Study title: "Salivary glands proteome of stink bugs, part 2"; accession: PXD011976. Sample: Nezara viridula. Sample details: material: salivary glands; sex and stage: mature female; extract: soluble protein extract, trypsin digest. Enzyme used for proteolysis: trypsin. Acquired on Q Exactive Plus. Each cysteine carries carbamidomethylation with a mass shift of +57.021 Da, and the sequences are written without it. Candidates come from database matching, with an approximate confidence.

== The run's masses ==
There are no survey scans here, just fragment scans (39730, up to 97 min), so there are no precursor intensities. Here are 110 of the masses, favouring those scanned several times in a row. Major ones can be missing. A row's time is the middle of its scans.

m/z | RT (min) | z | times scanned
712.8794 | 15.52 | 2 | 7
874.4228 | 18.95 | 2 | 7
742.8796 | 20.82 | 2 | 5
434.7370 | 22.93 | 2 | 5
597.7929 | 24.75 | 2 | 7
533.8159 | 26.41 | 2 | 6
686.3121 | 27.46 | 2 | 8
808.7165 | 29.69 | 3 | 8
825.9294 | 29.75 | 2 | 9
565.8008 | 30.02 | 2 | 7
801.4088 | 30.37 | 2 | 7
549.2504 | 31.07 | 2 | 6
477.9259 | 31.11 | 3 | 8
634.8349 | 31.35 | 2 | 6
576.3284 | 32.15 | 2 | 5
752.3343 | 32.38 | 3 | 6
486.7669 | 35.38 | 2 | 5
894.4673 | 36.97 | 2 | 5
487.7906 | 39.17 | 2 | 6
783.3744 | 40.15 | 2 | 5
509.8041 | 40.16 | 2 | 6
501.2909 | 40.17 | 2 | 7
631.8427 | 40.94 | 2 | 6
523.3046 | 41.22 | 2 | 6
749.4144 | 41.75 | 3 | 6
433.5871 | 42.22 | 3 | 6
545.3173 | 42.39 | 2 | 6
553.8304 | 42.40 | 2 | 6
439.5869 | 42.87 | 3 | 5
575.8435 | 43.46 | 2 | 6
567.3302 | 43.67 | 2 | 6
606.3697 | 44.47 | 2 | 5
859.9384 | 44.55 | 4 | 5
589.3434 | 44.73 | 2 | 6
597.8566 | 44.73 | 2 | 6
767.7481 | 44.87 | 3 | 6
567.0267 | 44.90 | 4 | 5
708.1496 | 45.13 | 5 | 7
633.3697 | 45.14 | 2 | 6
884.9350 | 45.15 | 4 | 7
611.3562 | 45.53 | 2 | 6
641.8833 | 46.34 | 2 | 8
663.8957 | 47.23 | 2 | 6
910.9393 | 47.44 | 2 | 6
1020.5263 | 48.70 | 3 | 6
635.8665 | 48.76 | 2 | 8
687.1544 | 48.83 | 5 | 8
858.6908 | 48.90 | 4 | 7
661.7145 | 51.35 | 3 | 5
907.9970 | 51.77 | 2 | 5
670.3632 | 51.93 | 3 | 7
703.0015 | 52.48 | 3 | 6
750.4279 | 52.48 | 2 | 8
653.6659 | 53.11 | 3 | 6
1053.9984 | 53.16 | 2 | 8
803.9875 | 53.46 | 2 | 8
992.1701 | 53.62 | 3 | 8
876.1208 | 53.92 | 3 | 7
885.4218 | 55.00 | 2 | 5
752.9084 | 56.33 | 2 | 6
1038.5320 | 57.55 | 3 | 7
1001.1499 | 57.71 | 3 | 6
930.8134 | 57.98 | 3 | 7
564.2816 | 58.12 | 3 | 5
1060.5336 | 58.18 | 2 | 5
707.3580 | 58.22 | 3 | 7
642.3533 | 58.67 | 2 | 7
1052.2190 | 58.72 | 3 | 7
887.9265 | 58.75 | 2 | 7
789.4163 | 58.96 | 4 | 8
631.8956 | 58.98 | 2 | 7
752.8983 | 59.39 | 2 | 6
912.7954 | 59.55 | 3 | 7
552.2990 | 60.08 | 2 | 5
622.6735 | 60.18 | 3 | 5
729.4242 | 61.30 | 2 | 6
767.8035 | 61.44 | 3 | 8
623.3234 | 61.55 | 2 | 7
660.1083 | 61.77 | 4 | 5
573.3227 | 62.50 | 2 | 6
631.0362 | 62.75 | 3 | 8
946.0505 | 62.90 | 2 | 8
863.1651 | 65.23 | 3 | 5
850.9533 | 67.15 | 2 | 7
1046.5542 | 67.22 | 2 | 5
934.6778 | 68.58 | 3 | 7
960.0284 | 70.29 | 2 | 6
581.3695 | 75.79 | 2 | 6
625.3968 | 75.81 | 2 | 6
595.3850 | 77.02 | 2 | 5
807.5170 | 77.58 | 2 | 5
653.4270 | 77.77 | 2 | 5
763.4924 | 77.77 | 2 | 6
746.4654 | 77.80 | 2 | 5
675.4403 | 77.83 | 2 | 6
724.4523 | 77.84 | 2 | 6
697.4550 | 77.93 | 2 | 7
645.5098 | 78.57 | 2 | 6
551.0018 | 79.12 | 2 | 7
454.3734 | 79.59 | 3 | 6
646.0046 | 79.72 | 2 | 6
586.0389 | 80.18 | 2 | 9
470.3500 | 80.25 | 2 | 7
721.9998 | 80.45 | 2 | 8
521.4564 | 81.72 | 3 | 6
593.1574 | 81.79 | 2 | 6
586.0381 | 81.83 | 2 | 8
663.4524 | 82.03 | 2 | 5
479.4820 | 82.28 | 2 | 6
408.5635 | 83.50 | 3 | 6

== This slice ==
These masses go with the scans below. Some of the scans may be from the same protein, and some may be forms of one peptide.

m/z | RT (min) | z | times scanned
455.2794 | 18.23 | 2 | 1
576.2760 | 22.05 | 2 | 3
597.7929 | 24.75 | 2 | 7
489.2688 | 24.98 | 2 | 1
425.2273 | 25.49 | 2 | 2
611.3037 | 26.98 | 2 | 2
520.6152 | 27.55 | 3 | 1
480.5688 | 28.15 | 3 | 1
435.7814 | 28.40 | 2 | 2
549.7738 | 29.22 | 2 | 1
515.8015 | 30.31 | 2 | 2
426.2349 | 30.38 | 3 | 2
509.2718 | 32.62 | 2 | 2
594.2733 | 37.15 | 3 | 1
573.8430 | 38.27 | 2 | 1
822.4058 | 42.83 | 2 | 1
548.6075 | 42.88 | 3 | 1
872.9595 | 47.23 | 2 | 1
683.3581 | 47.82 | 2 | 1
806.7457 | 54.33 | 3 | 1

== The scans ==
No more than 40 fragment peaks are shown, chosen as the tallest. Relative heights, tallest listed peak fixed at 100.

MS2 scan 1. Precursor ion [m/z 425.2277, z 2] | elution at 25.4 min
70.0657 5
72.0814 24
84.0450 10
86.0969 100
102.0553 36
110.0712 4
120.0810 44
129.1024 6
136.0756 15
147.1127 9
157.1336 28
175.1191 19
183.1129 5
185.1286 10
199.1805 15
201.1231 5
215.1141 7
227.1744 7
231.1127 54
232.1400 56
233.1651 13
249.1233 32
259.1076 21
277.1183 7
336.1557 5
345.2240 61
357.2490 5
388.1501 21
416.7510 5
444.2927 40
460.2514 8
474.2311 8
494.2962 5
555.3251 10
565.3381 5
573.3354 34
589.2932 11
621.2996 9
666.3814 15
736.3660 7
ID: EFEVIGR
Estimated confidence: confident
Lower-ranked matches: none in contention
Protein: 60S ribosomal protein L18a (NEZAVI_LOCUS10924, A0A9P0HGF3)
Fragment annotation:
- Imm-V, 72.0814
- Imm-E-H2O, 84.0450
- Imm-L/I, 86.0969
- a1, 102.0553
- Imm-F, 120.0810
- y1, 175.1191
- y2-NH3, 215.1141
- y2, 232.1400
- a2, 249.1233
- b2-H2O, 259.1076
- b2, 277.1183
- y3, 345.2240
- b3-H2O, 388.1501
- y4, 444.2927
- y5-H2O, 555.3251
- y5, 573.3354

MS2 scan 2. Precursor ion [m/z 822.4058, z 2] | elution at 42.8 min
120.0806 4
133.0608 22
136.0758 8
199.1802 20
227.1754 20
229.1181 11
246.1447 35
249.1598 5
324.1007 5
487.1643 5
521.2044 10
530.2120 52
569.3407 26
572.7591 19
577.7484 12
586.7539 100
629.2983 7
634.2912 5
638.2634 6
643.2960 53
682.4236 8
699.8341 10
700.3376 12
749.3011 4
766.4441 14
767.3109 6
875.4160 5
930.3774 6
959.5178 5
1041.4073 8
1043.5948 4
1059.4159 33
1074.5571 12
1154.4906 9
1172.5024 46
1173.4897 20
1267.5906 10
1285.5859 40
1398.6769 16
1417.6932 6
ID: EHSFHEYEILILN
Estimated confidence: confident
Lower-ranked matches: none in contention
Protein: Uncharacterized protein (NEZAVI_LOCUS11862, A0A9P0HJN3)
Fragment annotation:
- Imm-F, 120.0806
- y1, 133.0608
- Imm-Y, 136.0758
- y2-NH3, 229.1181
- y2, 246.1447
- b8-H2O^2+, 521.2044
- b8^2+, 530.2120
- b9-H2O^2+, 577.7484
- b9^2+, 586.7539
- b10-H2O^2+, 634.2912
- b5, 638.2634
- b10^2+, 643.2960
- b11^2+, 699.8341
- b11^2+ M+1, 700.3376
- b6-H2O, 749.3011
- b6, 767.3109
- b7, 930.3774
- b8-H2O, 1041.4073
- b8, 1059.4159
- b9-H2O, 1154.4906
- b9, 1172.5024
- b10, 1285.5859
- b11, 1398.6769
Probably co-isolated: LLDEVDNYIPTPVR (2+, m/z 822.44): b2 227.1754, y5 569.3407, y6 682.4236, y9 1074.5571, y12 1417.6932

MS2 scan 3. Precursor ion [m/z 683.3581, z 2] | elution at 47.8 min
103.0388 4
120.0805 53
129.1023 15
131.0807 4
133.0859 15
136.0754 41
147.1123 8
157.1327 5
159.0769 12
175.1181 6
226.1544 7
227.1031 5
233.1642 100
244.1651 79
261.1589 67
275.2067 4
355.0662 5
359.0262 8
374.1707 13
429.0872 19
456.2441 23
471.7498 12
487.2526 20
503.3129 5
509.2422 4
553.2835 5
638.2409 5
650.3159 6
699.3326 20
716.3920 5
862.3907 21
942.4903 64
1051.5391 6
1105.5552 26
ID: FIYPEFLPDPK
Estimated confidence: confident
Lower-ranked matches: none in contention
Protein: Large ribosomal subunit protein bL19m (NEZAVI_LOCUS11695, A0A9P0HJ24)
Fragment annotation:
- Imm-F, 120.0805
- y1-H2O, 129.1023
- Imm-Y, 136.0754
- y1, 147.1123
- y2-H2O, 226.1544
- internal PE, 227.1031
- a2, 233.1642
- y2, 244.1651
- b2, 261.1589
- internal PEF, 374.1707
- y4, 456.2441
- y8^2+, 471.7498
- internal PEFL, 487.2526
- y9^2+, 553.2835
- b5, 650.3159
- internal PEFLPD, 699.3326
- y6, 716.3920
- y8, 942.4903
- y9, 1105.5552

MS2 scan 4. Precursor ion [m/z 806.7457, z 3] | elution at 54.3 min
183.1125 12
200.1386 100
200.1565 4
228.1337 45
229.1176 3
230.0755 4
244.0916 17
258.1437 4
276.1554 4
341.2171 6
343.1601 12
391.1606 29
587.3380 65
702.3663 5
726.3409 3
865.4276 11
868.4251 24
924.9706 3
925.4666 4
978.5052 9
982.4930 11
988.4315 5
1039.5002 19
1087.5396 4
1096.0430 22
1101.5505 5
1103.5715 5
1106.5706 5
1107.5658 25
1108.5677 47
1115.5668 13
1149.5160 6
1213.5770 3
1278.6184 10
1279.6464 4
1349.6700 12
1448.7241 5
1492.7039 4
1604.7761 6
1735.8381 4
ID: NIIDNLGTEVAYHLYDPTIEK
Estimated confidence: confident
Lower-ranked matches: none in contention
Protein: Large ribosomal subunit protein bL19m (NEZAVI_LOCUS11695, A0A9P0HJ24)
Fragment annotation:
- a2, 200.1386
- b2, 228.1337
- internal ID, 229.1176
- internal DN, 230.0755
- y2-H2O, 258.1437
- y2, 276.1554
- b3, 341.2171
- internal IDN, 343.1601
- y5, 587.3380
- y6, 702.3663
- y7, 865.4276
- y15^2+, 868.4251
- y16^2+, 924.9706
- y16^2+ M+1, 925.4666
- y8, 978.5052
- y18^2+, 1039.5002
- y19-NH3^2+, 1087.5396
- y19^2+, 1096.0430
- y9, 1115.5668
- y10, 1278.6184
- y11, 1349.6700
- y12, 1448.7241
- y15, 1735.8381

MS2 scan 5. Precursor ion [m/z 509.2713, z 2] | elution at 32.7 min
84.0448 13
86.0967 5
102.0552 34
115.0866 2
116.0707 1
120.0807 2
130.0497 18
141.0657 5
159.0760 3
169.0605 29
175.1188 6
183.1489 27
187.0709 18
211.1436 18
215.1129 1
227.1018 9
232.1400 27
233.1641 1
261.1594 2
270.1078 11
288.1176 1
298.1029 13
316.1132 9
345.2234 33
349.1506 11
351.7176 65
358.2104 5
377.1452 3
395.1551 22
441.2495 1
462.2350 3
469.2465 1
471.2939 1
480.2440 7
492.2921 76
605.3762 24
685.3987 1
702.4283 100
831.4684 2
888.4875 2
ID: EGEPLFLGR
Estimated confidence: confident
Lower-ranked matches: none in contention
Protein: Uncharacterized protein (NEZAVI_LOCUS11862, A0A9P0HJN3)
Fragment annotation:
- Imm-E-H2O, 84.0448
- Imm-L/I, 86.0967
- a1, 102.0552
- Imm-F, 120.0807
- a2, 159.0760
- b2-H2O, 169.0605
- y1, 175.1188
- internal PL-CO, 183.1489
- b2, 187.0709
- internal PL, 211.1436
- y2-NH3, 215.1129
- internal EP, 227.1018
- y2, 232.1400
- internal LF-CO, 233.1641
- internal LF, 261.1594
- a3, 288.1176
- b3-H2O, 298.1029
- b3, 316.1132
- y3, 345.2234
- y6^2+, 351.7176
- internal PLF, 358.2104
- b4-H2O, 395.1551
- internal PLFL, 471.2939
- y4, 492.2921
- y5, 605.3762
- y6-NH3, 685.3987
- y6, 702.4283
- y7, 831.4684
- y8, 888.4875

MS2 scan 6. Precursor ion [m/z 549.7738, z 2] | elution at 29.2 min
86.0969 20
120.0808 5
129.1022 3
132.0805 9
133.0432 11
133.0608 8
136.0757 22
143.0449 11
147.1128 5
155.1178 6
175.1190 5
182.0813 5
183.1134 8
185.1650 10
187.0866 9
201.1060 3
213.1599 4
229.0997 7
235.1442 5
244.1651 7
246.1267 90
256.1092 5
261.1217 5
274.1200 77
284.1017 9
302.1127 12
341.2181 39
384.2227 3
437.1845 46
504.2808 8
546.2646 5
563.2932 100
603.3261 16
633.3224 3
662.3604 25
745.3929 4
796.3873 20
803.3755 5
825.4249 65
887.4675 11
ID: CLYVPYAGR
Estimated confidence: confident
Lower-ranked matches: none in contention
Protein: Uncharacterized protein (NEZAVI_LOCUS11862, A0A9P0HJN3)
Fragment annotation:
- Imm-L/I, 86.0969
- a1, 133.0432
- Imm-Y, 136.0757
- y1, 175.1190
- a2, 246.1267
- b2-H2O, 256.1092
- internal PY, 261.1217
- b2, 274.1200
- b3, 437.1845
- y5-NH3, 546.2646
- y5, 563.2932
- y6, 662.3604
- y7, 825.4249
Probably co-isolated: DWYEYPPK (2+, m/z 549.25): y1 147.1128, y2 244.1651, b2 302.1127, y3 341.2181, y4 504.2808, y5 633.3224, y6 796.3873

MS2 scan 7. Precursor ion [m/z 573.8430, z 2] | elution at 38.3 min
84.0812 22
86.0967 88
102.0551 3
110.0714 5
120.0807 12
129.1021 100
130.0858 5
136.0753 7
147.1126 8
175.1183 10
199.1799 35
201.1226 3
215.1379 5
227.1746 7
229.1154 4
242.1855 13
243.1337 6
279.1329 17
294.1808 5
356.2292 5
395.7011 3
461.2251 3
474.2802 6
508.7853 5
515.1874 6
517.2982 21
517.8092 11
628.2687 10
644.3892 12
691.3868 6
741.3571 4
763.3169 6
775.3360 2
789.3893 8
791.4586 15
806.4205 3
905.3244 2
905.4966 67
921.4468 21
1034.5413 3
ID: IKNFGIWLR
Estimated confidence: confident
Lower-ranked matches: none in contention
Protein: 60S ribosomal protein L18a (NEZAVI_LOCUS10924, A0A9P0HGF3)
Fragment annotation:
- Imm-K-NH3, 84.0812
- Imm-L/I, 86.0967
- Imm-F, 120.0807
- y1, 175.1183
- b2, 242.1855
- b3, 356.2292
- y3, 474.2802
- y8-NH3^2+, 508.7853
- y8^2+, 517.2982
- y5, 644.3892
- y6, 791.4586
- y7, 905.4966

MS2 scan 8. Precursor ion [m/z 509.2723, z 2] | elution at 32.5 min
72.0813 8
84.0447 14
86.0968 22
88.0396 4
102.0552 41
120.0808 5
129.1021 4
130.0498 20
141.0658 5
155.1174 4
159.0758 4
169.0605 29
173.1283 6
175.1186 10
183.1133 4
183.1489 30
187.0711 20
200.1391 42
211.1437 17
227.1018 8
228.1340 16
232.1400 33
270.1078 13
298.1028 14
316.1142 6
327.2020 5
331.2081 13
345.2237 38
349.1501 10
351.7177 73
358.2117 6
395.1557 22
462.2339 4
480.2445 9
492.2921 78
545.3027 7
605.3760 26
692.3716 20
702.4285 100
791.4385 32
Same precursor as scan 5 and at about the same time. The peaks in common include that scan's b3, y1, y2, y3, y4, y5, y6 and y6^2+.
ID: EGEPLFLGR
Estimated confidence: confident
Lower-ranked matches: none in contention
Protein: Uncharacterized protein (NEZAVI_LOCUS11862, A0A9P0HJN3)
Fragment annotation:
- Imm-E-H2O, 84.0447
- Imm-L/I, 86.0968
- a1, 102.0552
- Imm-F, 120.0808
- a2, 159.0758
- b2-H2O, 169.0605
- y1, 175.1186
- internal PL-CO, 183.1489
- b2, 187.0711
- internal PL, 211.1437
- internal EP, 227.1018
- y2, 232.1400
- b3-H2O, 298.1028
- b3, 316.1142
- y3, 345.2237
- y6^2+, 351.7177
- internal PLF, 358.2117
- b4-H2O, 395.1557
- y4, 492.2921
- y5, 605.3760
- y6, 702.4285
Probably co-isolated: NIVFVDGVR (2+, m/z 509.79): b2 228.1340, b3 327.2020, y3 331.2081, y5 545.3027, y6 692.3716, y7 791.4385

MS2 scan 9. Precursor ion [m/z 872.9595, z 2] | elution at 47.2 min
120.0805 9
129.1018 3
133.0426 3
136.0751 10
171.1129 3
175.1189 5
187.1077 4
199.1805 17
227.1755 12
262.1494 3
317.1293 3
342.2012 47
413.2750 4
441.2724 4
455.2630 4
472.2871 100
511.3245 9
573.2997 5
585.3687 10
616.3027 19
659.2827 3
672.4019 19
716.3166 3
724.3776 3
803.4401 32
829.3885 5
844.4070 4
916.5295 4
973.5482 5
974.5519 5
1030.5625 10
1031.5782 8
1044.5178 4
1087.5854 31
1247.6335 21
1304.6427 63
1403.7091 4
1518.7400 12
ID: ILDVGCGGGIMSIPLSR
Estimated confidence: confident
Lower-ranked matches: none in contention
Protein: Ubiquinone biosynthesis O-methyltransferase, mitochondrial (coq3, A0A9P0GYW9)
Fragment annotation:
- Imm-C(cam), 133.0426
- internal GI, 171.1129
- y1, 175.1189
- a2, 199.1805
- b2, 227.1755
- y2, 262.1494
- internal VGC, 317.1293
- b3, 342.2012
- a4, 413.2750
- b4, 441.2724
- y4-NH3, 455.2630
- y4, 472.2871
- y5, 585.3687
- y6, 672.4019
- y7, 803.4401
- b9, 829.3885
- y8, 916.5295
- y9, 973.5482
- y9 M+1, 974.5519
- y10, 1030.5625
- y11, 1087.5854
- y12, 1247.6335
- y13, 1304.6427
- y14, 1403.7091
- y15, 1518.7400

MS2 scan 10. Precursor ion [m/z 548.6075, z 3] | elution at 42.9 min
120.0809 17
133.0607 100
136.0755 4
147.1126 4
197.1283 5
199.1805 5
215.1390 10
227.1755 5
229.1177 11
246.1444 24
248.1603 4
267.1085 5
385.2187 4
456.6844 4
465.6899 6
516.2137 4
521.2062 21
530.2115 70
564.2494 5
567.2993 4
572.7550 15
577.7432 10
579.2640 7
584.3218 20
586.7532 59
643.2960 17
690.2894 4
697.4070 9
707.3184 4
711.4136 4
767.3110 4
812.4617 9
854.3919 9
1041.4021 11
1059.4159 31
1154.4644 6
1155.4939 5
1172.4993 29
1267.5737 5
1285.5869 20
The same neutral mass as scan 2, at another charge and at about the same time. The peaks in common include scan 2's b8, b8^2+, b9, b9^2+, b10, b10^2+, y1 and y2.
ID: EHSFHEYEILILN
Estimated confidence: confident
Lower-ranked matches: none in contention
Protein: Uncharacterized protein (NEZAVI_LOCUS11862, A0A9P0HJN3)
Fragment annotation:
- Imm-F, 120.0809
- y1, 133.0607
- Imm-Y, 136.0755
- internal IL-CO, 199.1805
- internal IL, 227.1755
- y2-NH3, 229.1177
- y2, 246.1444
- b2, 267.1085
- b7-H2O^2+, 456.6844
- b7^2+, 465.6899
- b8-H2O^2+, 521.2062
- b8^2+, 530.2115
- b9-H2O^2+, 577.7432
- b9^2+, 586.7532
- b10^2+, 643.2960
- y6-NH3, 697.4070
- b6, 767.3110
- b8-H2O, 1041.4021
- b8, 1059.4159
- b9, 1172.4993
- b10-H2O, 1267.5737
- b10, 1285.5869
Probably co-isolated: KPLNMILDDGGDLTNLVHTK (4+, m/z 549.29): y1 147.1126, y2 248.1603, y3 385.2187, b5 584.3218, y6 711.4136, y7 812.4617

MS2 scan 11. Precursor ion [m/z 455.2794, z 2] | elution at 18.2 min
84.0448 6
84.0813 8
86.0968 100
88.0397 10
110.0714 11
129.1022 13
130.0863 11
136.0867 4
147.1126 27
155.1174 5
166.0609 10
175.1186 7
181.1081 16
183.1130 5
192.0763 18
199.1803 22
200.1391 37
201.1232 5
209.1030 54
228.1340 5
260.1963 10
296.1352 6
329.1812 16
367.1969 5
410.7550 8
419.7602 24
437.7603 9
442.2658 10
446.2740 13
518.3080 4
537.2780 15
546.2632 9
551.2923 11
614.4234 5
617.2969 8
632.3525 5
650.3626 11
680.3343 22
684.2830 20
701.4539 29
ID: AHSIQIIK
Estimated confidence: confident
Lower-ranked matches: none in contention
Protein: 60S ribosomal protein L18a (NEZAVI_LOCUS10924, A0A9P0HGF3)
Fragment annotation:
- Imm-Q-NH3, 84.0448
- Imm-K-NH3, 84.0813
- Imm-L/I, 86.0968
- Imm-H, 110.0714
- y1-H2O, 129.1022
- y1-NH3, 130.0863
- y1, 147.1126
- a2, 181.1081
- internal SI-H2O, 183.1130
- internal SI, 201.1232
- b2, 209.1030
- y2, 260.1963
- b3, 296.1352
- internal SIQ, 329.1812
- y7-H2O^2+, 410.7550
- y7^2+, 419.7602
- internal SIQI, 442.2658
- precursor-H2O^2+, 446.2740
- b5, 537.2780
- y5, 614.4234
- b6-H2O, 632.3525
- b6, 650.3626
- y6, 701.4539

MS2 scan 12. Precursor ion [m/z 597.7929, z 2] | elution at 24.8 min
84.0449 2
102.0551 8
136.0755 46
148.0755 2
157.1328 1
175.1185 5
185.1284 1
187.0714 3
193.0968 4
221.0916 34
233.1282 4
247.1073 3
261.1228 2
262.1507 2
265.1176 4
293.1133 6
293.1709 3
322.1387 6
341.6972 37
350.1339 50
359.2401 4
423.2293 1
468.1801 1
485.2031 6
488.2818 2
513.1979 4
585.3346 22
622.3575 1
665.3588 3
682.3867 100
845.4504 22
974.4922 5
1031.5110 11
ID: YGEYPPEAIR
Estimated confidence: confident
Lower-ranked matches: none in contention
Protein: Uncharacterized protein (NEZAVI_LOCUS11862, A0A9P0HJN3)
Fragment annotation:
- Imm-E-H2O, 84.0449
- Imm-E, 102.0551
- Imm-Y, 136.0755
- internal AI-CO, 157.1328
- y1, 175.1185
- internal AI, 185.1284
- internal GE, 187.0714
- a2, 193.0968
- b2, 221.0916
- internal YP-CO, 233.1282
- internal YP, 261.1228
- internal EY-CO, 265.1176
- internal EY, 293.1133
- y5^2+, 293.1709
- a3, 322.1387
- y6^2+, 341.6972
- b3, 350.1339
- y3, 359.2401
- y7^2+, 423.2293
- a4, 485.2031
- y4, 488.2818
- b4, 513.1979
- y5, 585.3346
- y6-NH3, 665.3588
- y6, 682.3867
- y7, 845.4504
- y8, 974.4922
- y9, 1031.5110

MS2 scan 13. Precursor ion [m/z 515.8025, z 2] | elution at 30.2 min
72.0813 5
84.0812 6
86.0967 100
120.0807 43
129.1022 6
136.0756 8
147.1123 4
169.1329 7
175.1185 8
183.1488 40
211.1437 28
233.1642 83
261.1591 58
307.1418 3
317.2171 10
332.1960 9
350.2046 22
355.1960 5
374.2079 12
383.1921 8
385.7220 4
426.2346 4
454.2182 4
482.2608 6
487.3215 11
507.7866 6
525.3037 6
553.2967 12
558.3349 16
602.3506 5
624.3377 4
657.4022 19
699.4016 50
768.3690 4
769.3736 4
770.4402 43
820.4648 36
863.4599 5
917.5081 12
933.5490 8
ID: IFAPDGIVAK
Estimated confidence: confident
Lower-ranked matches: none in contention
Protein: 60S ribosomal protein L18a (NEZAVI_LOCUS10924, A0A9P0HGF3)
Fragment annotation:
- Imm-V, 72.0813
- Imm-K-NH3, 84.0812
- Imm-L/I, 86.0967
- Imm-F, 120.0807
- y1-H2O, 129.1022
- y1, 147.1123
- a2, 233.1642
- b2, 261.1591
- y3, 317.2171
- b3, 332.1960
- y7^2+, 350.2046
- internal PDGI, 383.1921
- y8^2+, 385.7220
- internal PDGIV, 482.2608
- y5, 487.3215
- internal PDGIVA, 553.2967
- y6, 602.3506
- y7, 699.4016
- y8, 770.4402
- y9, 917.5081

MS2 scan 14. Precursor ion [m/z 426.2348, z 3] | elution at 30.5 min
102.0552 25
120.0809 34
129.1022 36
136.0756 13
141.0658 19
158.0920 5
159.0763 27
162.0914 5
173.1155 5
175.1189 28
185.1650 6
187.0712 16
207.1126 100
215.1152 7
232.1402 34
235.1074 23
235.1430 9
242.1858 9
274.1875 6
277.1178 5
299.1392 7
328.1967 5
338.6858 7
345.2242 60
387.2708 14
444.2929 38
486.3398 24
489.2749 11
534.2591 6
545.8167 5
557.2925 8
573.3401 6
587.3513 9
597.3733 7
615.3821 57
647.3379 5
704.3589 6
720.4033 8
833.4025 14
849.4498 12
Relative to scan 1, the neutral mass is about 427.24 Da heavier. The peaks in common include scan 1's y1, y2, y3, y4 and y5. Shifted by that mass: that scan's b2 to 704.3589 (b6 here).
ID: GELKEFEVIGR
Estimated confidence: confident
Lower-ranked matches: none in contention
Protein: 60S ribosomal protein L18a (NEZAVI_LOCUS10924, A0A9P0HGF3)
Fragment annotation:
- Imm-E, 102.0552
- Imm-F, 120.0809
- y1-NH3, 158.0920
- a2, 159.0763
- y3^2+, 173.1155
- y1, 175.1189
- b2, 187.0712
- y2-NH3, 215.1152
- y2, 232.1402
- internal LK, 242.1858
- internal EF, 277.1178
- y3-NH3, 328.1967
- y3, 345.2242
- y4, 444.2929
- y8^2+, 489.2749
- internal KEFE, 534.2591
- y9^2+, 545.8167
- b5, 557.2925
- y5, 573.3401
- b6, 704.3589
- y6, 720.4033
- b7, 833.4025
- y7, 849.4498

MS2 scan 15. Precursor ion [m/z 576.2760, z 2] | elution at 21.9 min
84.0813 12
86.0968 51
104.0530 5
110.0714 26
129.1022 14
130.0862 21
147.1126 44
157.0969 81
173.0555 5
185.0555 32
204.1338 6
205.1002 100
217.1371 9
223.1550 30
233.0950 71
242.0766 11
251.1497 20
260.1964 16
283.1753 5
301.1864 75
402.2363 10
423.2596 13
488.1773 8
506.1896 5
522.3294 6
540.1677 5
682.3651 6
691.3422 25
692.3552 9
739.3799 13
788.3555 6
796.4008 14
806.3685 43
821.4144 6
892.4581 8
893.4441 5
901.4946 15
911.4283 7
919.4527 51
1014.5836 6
ID: TMIDGTMTPGK
Estimated confidence: confident
Lower-ranked matches: none in contention
Protein: Uncharacterized protein (NEZAVI_LOCUS11862, A0A9P0HJN3)
Fragment annotation:
- Imm-K-NH3, 84.0813
- Imm-L/I, 86.0968
- Imm-M, 104.0530
- y1-H2O, 129.1022
- y1-NH3, 130.0862
- y1, 147.1126
- internal DG, 173.0555
- y2, 204.1338
- a2, 205.1002
- b2, 233.0950
- y3-H2O, 283.1753
- y3, 301.1864
- y4, 402.2363
- y7, 691.3422
- y8-H2O, 788.3555
- y8, 806.3685
- y9, 919.4527

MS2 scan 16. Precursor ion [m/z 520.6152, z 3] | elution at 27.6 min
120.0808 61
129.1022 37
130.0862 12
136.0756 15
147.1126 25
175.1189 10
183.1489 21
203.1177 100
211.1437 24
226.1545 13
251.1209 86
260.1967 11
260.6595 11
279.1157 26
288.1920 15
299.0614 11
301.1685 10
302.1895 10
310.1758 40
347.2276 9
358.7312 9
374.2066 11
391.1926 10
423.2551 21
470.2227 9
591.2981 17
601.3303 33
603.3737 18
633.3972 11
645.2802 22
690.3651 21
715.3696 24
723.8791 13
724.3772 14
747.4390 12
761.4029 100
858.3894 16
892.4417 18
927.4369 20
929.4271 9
ID: LPKEDETNLPLYK
Estimated confidence: confident
Lower-ranked matches: none in contention
Protein: 60S ribosomal protein L18a (NEZAVI_LOCUS10924, A0A9P0HGF3)
Fragment annotation:
- y1-H2O, 129.1022
- y1-NH3, 130.0862
- Imm-Y, 136.0756
- y1, 147.1126
- a2, 183.1489
- b2, 211.1437
- y4^2+, 260.6595
- y2, 310.1758
- internal PLY, 374.2066
- y3, 423.2551
- internal PKED, 470.2227
- y5, 633.3972
- y12-NH3^2+, 715.3696
- y12^2+, 723.8791
- y12^2+ M+1, 724.3772
- y6, 747.4390
- b8, 927.4369

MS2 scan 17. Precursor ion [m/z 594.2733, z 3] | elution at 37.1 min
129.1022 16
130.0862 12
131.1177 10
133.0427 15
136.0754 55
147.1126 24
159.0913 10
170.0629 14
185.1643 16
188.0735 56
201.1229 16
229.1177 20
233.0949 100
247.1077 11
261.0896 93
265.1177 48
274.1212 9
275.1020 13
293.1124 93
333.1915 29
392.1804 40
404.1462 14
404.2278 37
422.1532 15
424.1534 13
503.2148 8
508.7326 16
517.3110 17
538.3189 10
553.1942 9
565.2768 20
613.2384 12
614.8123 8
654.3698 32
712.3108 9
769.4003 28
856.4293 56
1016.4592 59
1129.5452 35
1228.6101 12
ID: MEYEVLCSN[Deamidated]HIAWK
Estimated confidence: confident
Lower-ranked matches: none in contention
Protein: Uncharacterized protein (NEZAVI_LOCUS11862, A0A9P0HJN3)
Fragment annotation:
- y1-H2O, 129.1022
- y1-NH3, 130.0862
- Imm-C(cam), 133.0427
- Imm-Y, 136.0754
- y1, 147.1126
- Imm-W, 159.0913
- internal EV-CO, 201.1229
- internal EV, 229.1177
- a2, 233.0949
- b2, 261.0896
- internal EY-CO, 265.1177
- internal LC, 274.1212
- internal EY-H2O, 275.1020
- internal EY, 293.1124
- y2, 333.1915
- internal YEV, 392.1804
- internal EYE-H2O, 404.1462
- y3, 404.2278
- internal EYE, 422.1532
- b3, 424.1534
- y8^2+, 508.7326
- y4, 517.3110
- b4, 553.1942
- y9^2+, 565.2768
- y10^2+, 614.8123
- y5, 654.3698
- y6, 769.4003
- y7, 856.4293
- y8, 1016.4592
- y9, 1129.5452
- y10, 1228.6101

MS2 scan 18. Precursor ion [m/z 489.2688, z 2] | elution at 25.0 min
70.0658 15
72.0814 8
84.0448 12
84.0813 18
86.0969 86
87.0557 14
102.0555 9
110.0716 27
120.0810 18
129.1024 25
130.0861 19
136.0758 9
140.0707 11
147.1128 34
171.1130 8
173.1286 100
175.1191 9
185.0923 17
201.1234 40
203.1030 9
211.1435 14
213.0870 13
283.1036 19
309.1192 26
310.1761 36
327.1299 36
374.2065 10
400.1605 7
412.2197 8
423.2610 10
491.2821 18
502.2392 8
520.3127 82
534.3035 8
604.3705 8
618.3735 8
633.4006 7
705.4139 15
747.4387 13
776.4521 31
Against scan 16, this peptide measures about 582.30 Da lighter. Shared peaks include that scan's y1, y2, y3, y5 and y6.
ID: ETNLPLYK
Estimated confidence: confident
Lower-ranked matches: none in contention
Protein: 60S ribosomal protein L18a (NEZAVI_LOCUS10924, A0A9P0HGF3)
Fragment annotation:
- Imm-P, 70.0658
- Imm-E-H2O, 84.0448
- Imm-K-NH3, 84.0813
- Imm-L/I, 86.0969
- Imm-N, 87.0557
- a1, 102.0555
- y1-H2O, 129.1024
- y1-NH3, 130.0861
- Imm-Y, 136.0758
- y1, 147.1128
- a2, 203.1030
- internal LP, 211.1435
- b2-H2O, 213.0870
- y2, 310.1761
- b3-H2O, 327.1299
- internal PLY, 374.2065
- y3, 423.2610
- y4, 520.3127
- y5, 633.4006
- y6, 747.4387

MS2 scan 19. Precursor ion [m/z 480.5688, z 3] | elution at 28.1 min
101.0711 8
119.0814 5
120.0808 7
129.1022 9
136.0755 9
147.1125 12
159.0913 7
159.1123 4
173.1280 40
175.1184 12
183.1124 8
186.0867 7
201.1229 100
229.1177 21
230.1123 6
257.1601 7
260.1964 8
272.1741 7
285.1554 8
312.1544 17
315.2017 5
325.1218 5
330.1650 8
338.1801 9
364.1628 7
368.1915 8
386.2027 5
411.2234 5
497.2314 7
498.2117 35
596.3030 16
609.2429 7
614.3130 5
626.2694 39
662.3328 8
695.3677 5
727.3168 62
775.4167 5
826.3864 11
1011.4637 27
ID: DLTVGGAVTQCYR
Estimated confidence: confident
Lower-ranked matches: none in contention
Protein: 60S ribosomal protein L18a (NEZAVI_LOCUS10924, A0A9P0HGF3)
Fragment annotation:
- Imm-Q, 101.0711
- Imm-Y, 136.0755
- y1, 175.1184
- internal GGA, 186.0867
- a2, 201.1229
- b2, 229.1177
- internal TQ, 230.1123
- internal VGGA, 285.1554
- b3-H2O, 312.1544
- b3, 330.1650
- y2, 338.1801
- y5^2+, 364.1628
- b4-H2O, 411.2234
- y9-H2O^2+, 497.2314
- y3, 498.2117
- b7-H2O, 596.3030
- y4-NH3, 609.2429
- b7, 614.3130
- y4, 626.2694
- b8-H2O, 695.3677
- y5, 727.3168
- y6, 826.3864
- y9, 1011.4637

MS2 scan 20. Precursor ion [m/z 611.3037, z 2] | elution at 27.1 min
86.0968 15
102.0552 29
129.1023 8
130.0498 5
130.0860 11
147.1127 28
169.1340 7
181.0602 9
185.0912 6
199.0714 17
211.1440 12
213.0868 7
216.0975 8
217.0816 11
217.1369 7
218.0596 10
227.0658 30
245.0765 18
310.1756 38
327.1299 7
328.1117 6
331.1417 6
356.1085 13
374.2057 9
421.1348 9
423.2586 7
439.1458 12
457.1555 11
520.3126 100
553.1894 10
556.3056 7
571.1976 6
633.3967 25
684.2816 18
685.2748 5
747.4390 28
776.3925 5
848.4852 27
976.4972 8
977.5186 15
Relative to scan 18, the neutral mass is about 244.07 Da heavier. Shared peaks include scan 18's y1, y2, y3, y4, y5 and y6.
ID: EDETNLPLYK
Estimated confidence: confident
Lower-ranked matches: none in contention
Protein: 60S ribosomal protein L18a (NEZAVI_LOCUS10924, A0A9P0HGF3)
Fragment annotation:
- Imm-L/I, 86.0968
- a1, 102.0552
- y1-H2O, 129.1023
- y1-NH3, 130.0860
- y1, 147.1127
- internal LP, 211.1440
- internal TN, 216.0975
- a2, 217.0816
- b2-H2O, 227.0658
- b2, 245.0765
- y2, 310.1756
- b3-H2O, 356.1085
- internal PLY, 374.2057
- y3, 423.2586
- b4-H2O, 457.1555
- y4, 520.3126
- b5-H2O, 571.1976
- y5, 633.3967
- b6-H2O, 684.2816
- y6, 747.4390
- y7, 848.4852

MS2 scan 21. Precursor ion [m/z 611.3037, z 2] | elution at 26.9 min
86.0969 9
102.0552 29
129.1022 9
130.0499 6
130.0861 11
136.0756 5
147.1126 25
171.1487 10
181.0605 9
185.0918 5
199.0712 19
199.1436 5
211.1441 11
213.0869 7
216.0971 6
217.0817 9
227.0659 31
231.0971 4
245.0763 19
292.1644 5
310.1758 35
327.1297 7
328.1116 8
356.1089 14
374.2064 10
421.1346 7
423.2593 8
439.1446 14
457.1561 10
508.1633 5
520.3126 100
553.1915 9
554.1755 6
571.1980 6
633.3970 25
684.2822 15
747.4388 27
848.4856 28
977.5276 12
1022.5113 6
Same precursor as scan 20 and at about the same time. Shared peaks include scan 20's b2, y1, y2, y3, y4, y5, y6 and y7.
ID: EDETNLPLYK
Estimated confidence: confident
Lower-ranked matches: none in contention
Protein: 60S ribosomal protein L18a (NEZAVI_LOCUS10924, A0A9P0HGF3)
Fragment annotation:
- Imm-L/I, 86.0969
- a1, 102.0552
- y1-H2O, 129.1022
- y1-NH3, 130.0861
- Imm-Y, 136.0756
- y1, 147.1126
- internal LP, 211.1441
- internal ET-H2O, 213.0869
- internal TN, 216.0971
- a2, 217.0817
- b2-H2O, 227.0659
- internal ET, 231.0971
- b2, 245.0763
- y2-H2O, 292.1644
- y2, 310.1758
- b3-H2O, 356.1089
- internal PLY, 374.2064
- y3, 423.2593
- b4-H2O, 457.1561
- y4, 520.3126
- b5-H2O, 571.1980
- y5, 633.3970
- b6-H2O, 684.2822
- y6, 747.4388
- y7, 848.4856
- y8, 977.5276

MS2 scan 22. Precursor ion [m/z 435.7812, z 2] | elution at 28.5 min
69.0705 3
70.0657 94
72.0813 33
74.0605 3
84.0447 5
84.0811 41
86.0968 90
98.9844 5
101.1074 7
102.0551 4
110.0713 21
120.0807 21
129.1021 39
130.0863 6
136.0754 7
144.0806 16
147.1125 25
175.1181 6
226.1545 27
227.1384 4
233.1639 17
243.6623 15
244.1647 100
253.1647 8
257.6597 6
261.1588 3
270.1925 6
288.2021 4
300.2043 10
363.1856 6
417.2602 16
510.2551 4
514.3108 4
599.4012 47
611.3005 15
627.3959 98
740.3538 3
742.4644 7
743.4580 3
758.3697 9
ID: IRFPLPK
Estimated confidence: confident
Lower-ranked matches: none in contention
Protein: 60S ribosomal protein L18a (NEZAVI_LOCUS10924, A0A9P0HGF3)
Fragment annotation:
- Imm-P, 70.0657
- Imm-K-NH3, 84.0811
- Imm-L/I, 86.0968
- Imm-K, 101.1074
- Imm-F, 120.0807
- y1-H2O, 129.1021
- y1-NH3, 130.0863
- y1, 147.1125
- y2-H2O, 226.1545
- y2-NH3, 227.1384
- y2, 244.1647
- b2-NH3, 253.1647
- b4^2+, 257.6597
- b2, 270.1925
- b3, 417.2602
- b4, 514.3108
- a5, 599.4012
- b5, 627.3959
Probably co-isolated: IFTFSEK (2+, m/z 436.23): b2 261.1588, y3 363.1856, y4 510.2551, y5 611.3005, y6 758.3697

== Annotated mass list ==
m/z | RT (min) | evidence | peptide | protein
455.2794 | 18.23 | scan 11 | AHSIQIIK | 60S ribosomal protein L18a (A0A9P0HGF3)
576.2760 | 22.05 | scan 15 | TMIDGTMTPGK | Uncharacterized protein (A0A9P0HJN3)
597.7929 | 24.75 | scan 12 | YGEYPPEAIR | Uncharacterized protein (A0A9P0HJN3)
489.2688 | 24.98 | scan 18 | ETNLPLYK | 60S ribosomal protein L18a (A0A9P0HGF3)
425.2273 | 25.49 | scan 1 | EFEVIGR | 60S ribosomal protein L18a (A0A9P0HGF3)
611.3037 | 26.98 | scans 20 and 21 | EDETNLPLYK | 60S ribosomal protein L18a (A0A9P0HGF3)
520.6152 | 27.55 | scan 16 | LPKEDETNLPLYK | 60S ribosomal protein L18a (A0A9P0HGF3)
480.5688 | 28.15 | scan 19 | DLTVGGAVTQCYR | 60S ribosomal protein L18a (A0A9P0HGF3)
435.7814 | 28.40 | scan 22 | IRFPLPK | 60S ribosomal protein L18a (A0A9P0HGF3)
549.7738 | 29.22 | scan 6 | CLYVPYAGR | Uncharacterized protein (A0A9P0HJN3)
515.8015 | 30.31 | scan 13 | IFAPDGIVAK | 60S ribosomal protein L18a (A0A9P0HGF3)
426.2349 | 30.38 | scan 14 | GELKEFEVIGR | 60S ribosomal protein L18a (A0A9P0HGF3)
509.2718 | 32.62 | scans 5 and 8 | EGEPLFLGR | Uncharacterized protein (A0A9P0HJN3)
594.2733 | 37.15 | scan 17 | MEYEVLCSN[Deamidated]HIAWK | Uncharacterized protein (A0A9P0HJN3)
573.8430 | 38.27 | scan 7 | IKNFGIWLR | 60S ribosomal protein L18a (A0A9P0HGF3)
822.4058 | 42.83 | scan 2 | EHSFHEYEILILN | Uncharacterized protein (A0A9P0HJN3)
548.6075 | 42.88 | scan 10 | EHSFHEYEILILN | Uncharacterized protein (A0A9P0HJN3)
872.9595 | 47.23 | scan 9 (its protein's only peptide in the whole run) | ILDVGCGGGIMSIPLSR | coq3 (rests on one peptide)
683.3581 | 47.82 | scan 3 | FIYPEFLPDPK | Large ribosomal subunit protein bL19m (A0A9P0HJ24)
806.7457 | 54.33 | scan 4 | NIIDNLGTEVAYHLYDPTIEK | Large ribosomal subunit protein bL19m (A0A9P0HJ24)

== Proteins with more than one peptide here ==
- Scans 1, 7, 11, 13, 14, 16, 18, 19, 20, 21 and 22: 10 peptides of 60S ribosomal protein L18a (NEZAVI_LOCUS10924, A0A9P0HGF3). These scans cover residues 5-15, 17-29, 32-41, 75-83, 99-111, 121-128 and 150-156 of its 177 residues.
- Scans 2, 5, 6, 8, 10, 12, 15 and 17: 6 peptides of Uncharacterized protein (NEZAVI_LOCUS11862, A0A9P0HJN3). These scans cover residues 84-97, 101-110, 116-135 and 142-163 of its 163 residues.
- Scans 3 and 4: 2 peptides of Large ribosomal subunit protein bL19m (NEZAVI_LOCUS11695, A0A9P0HJ24). These scans cover residues 59-69 and 139-159 of its 303 residues.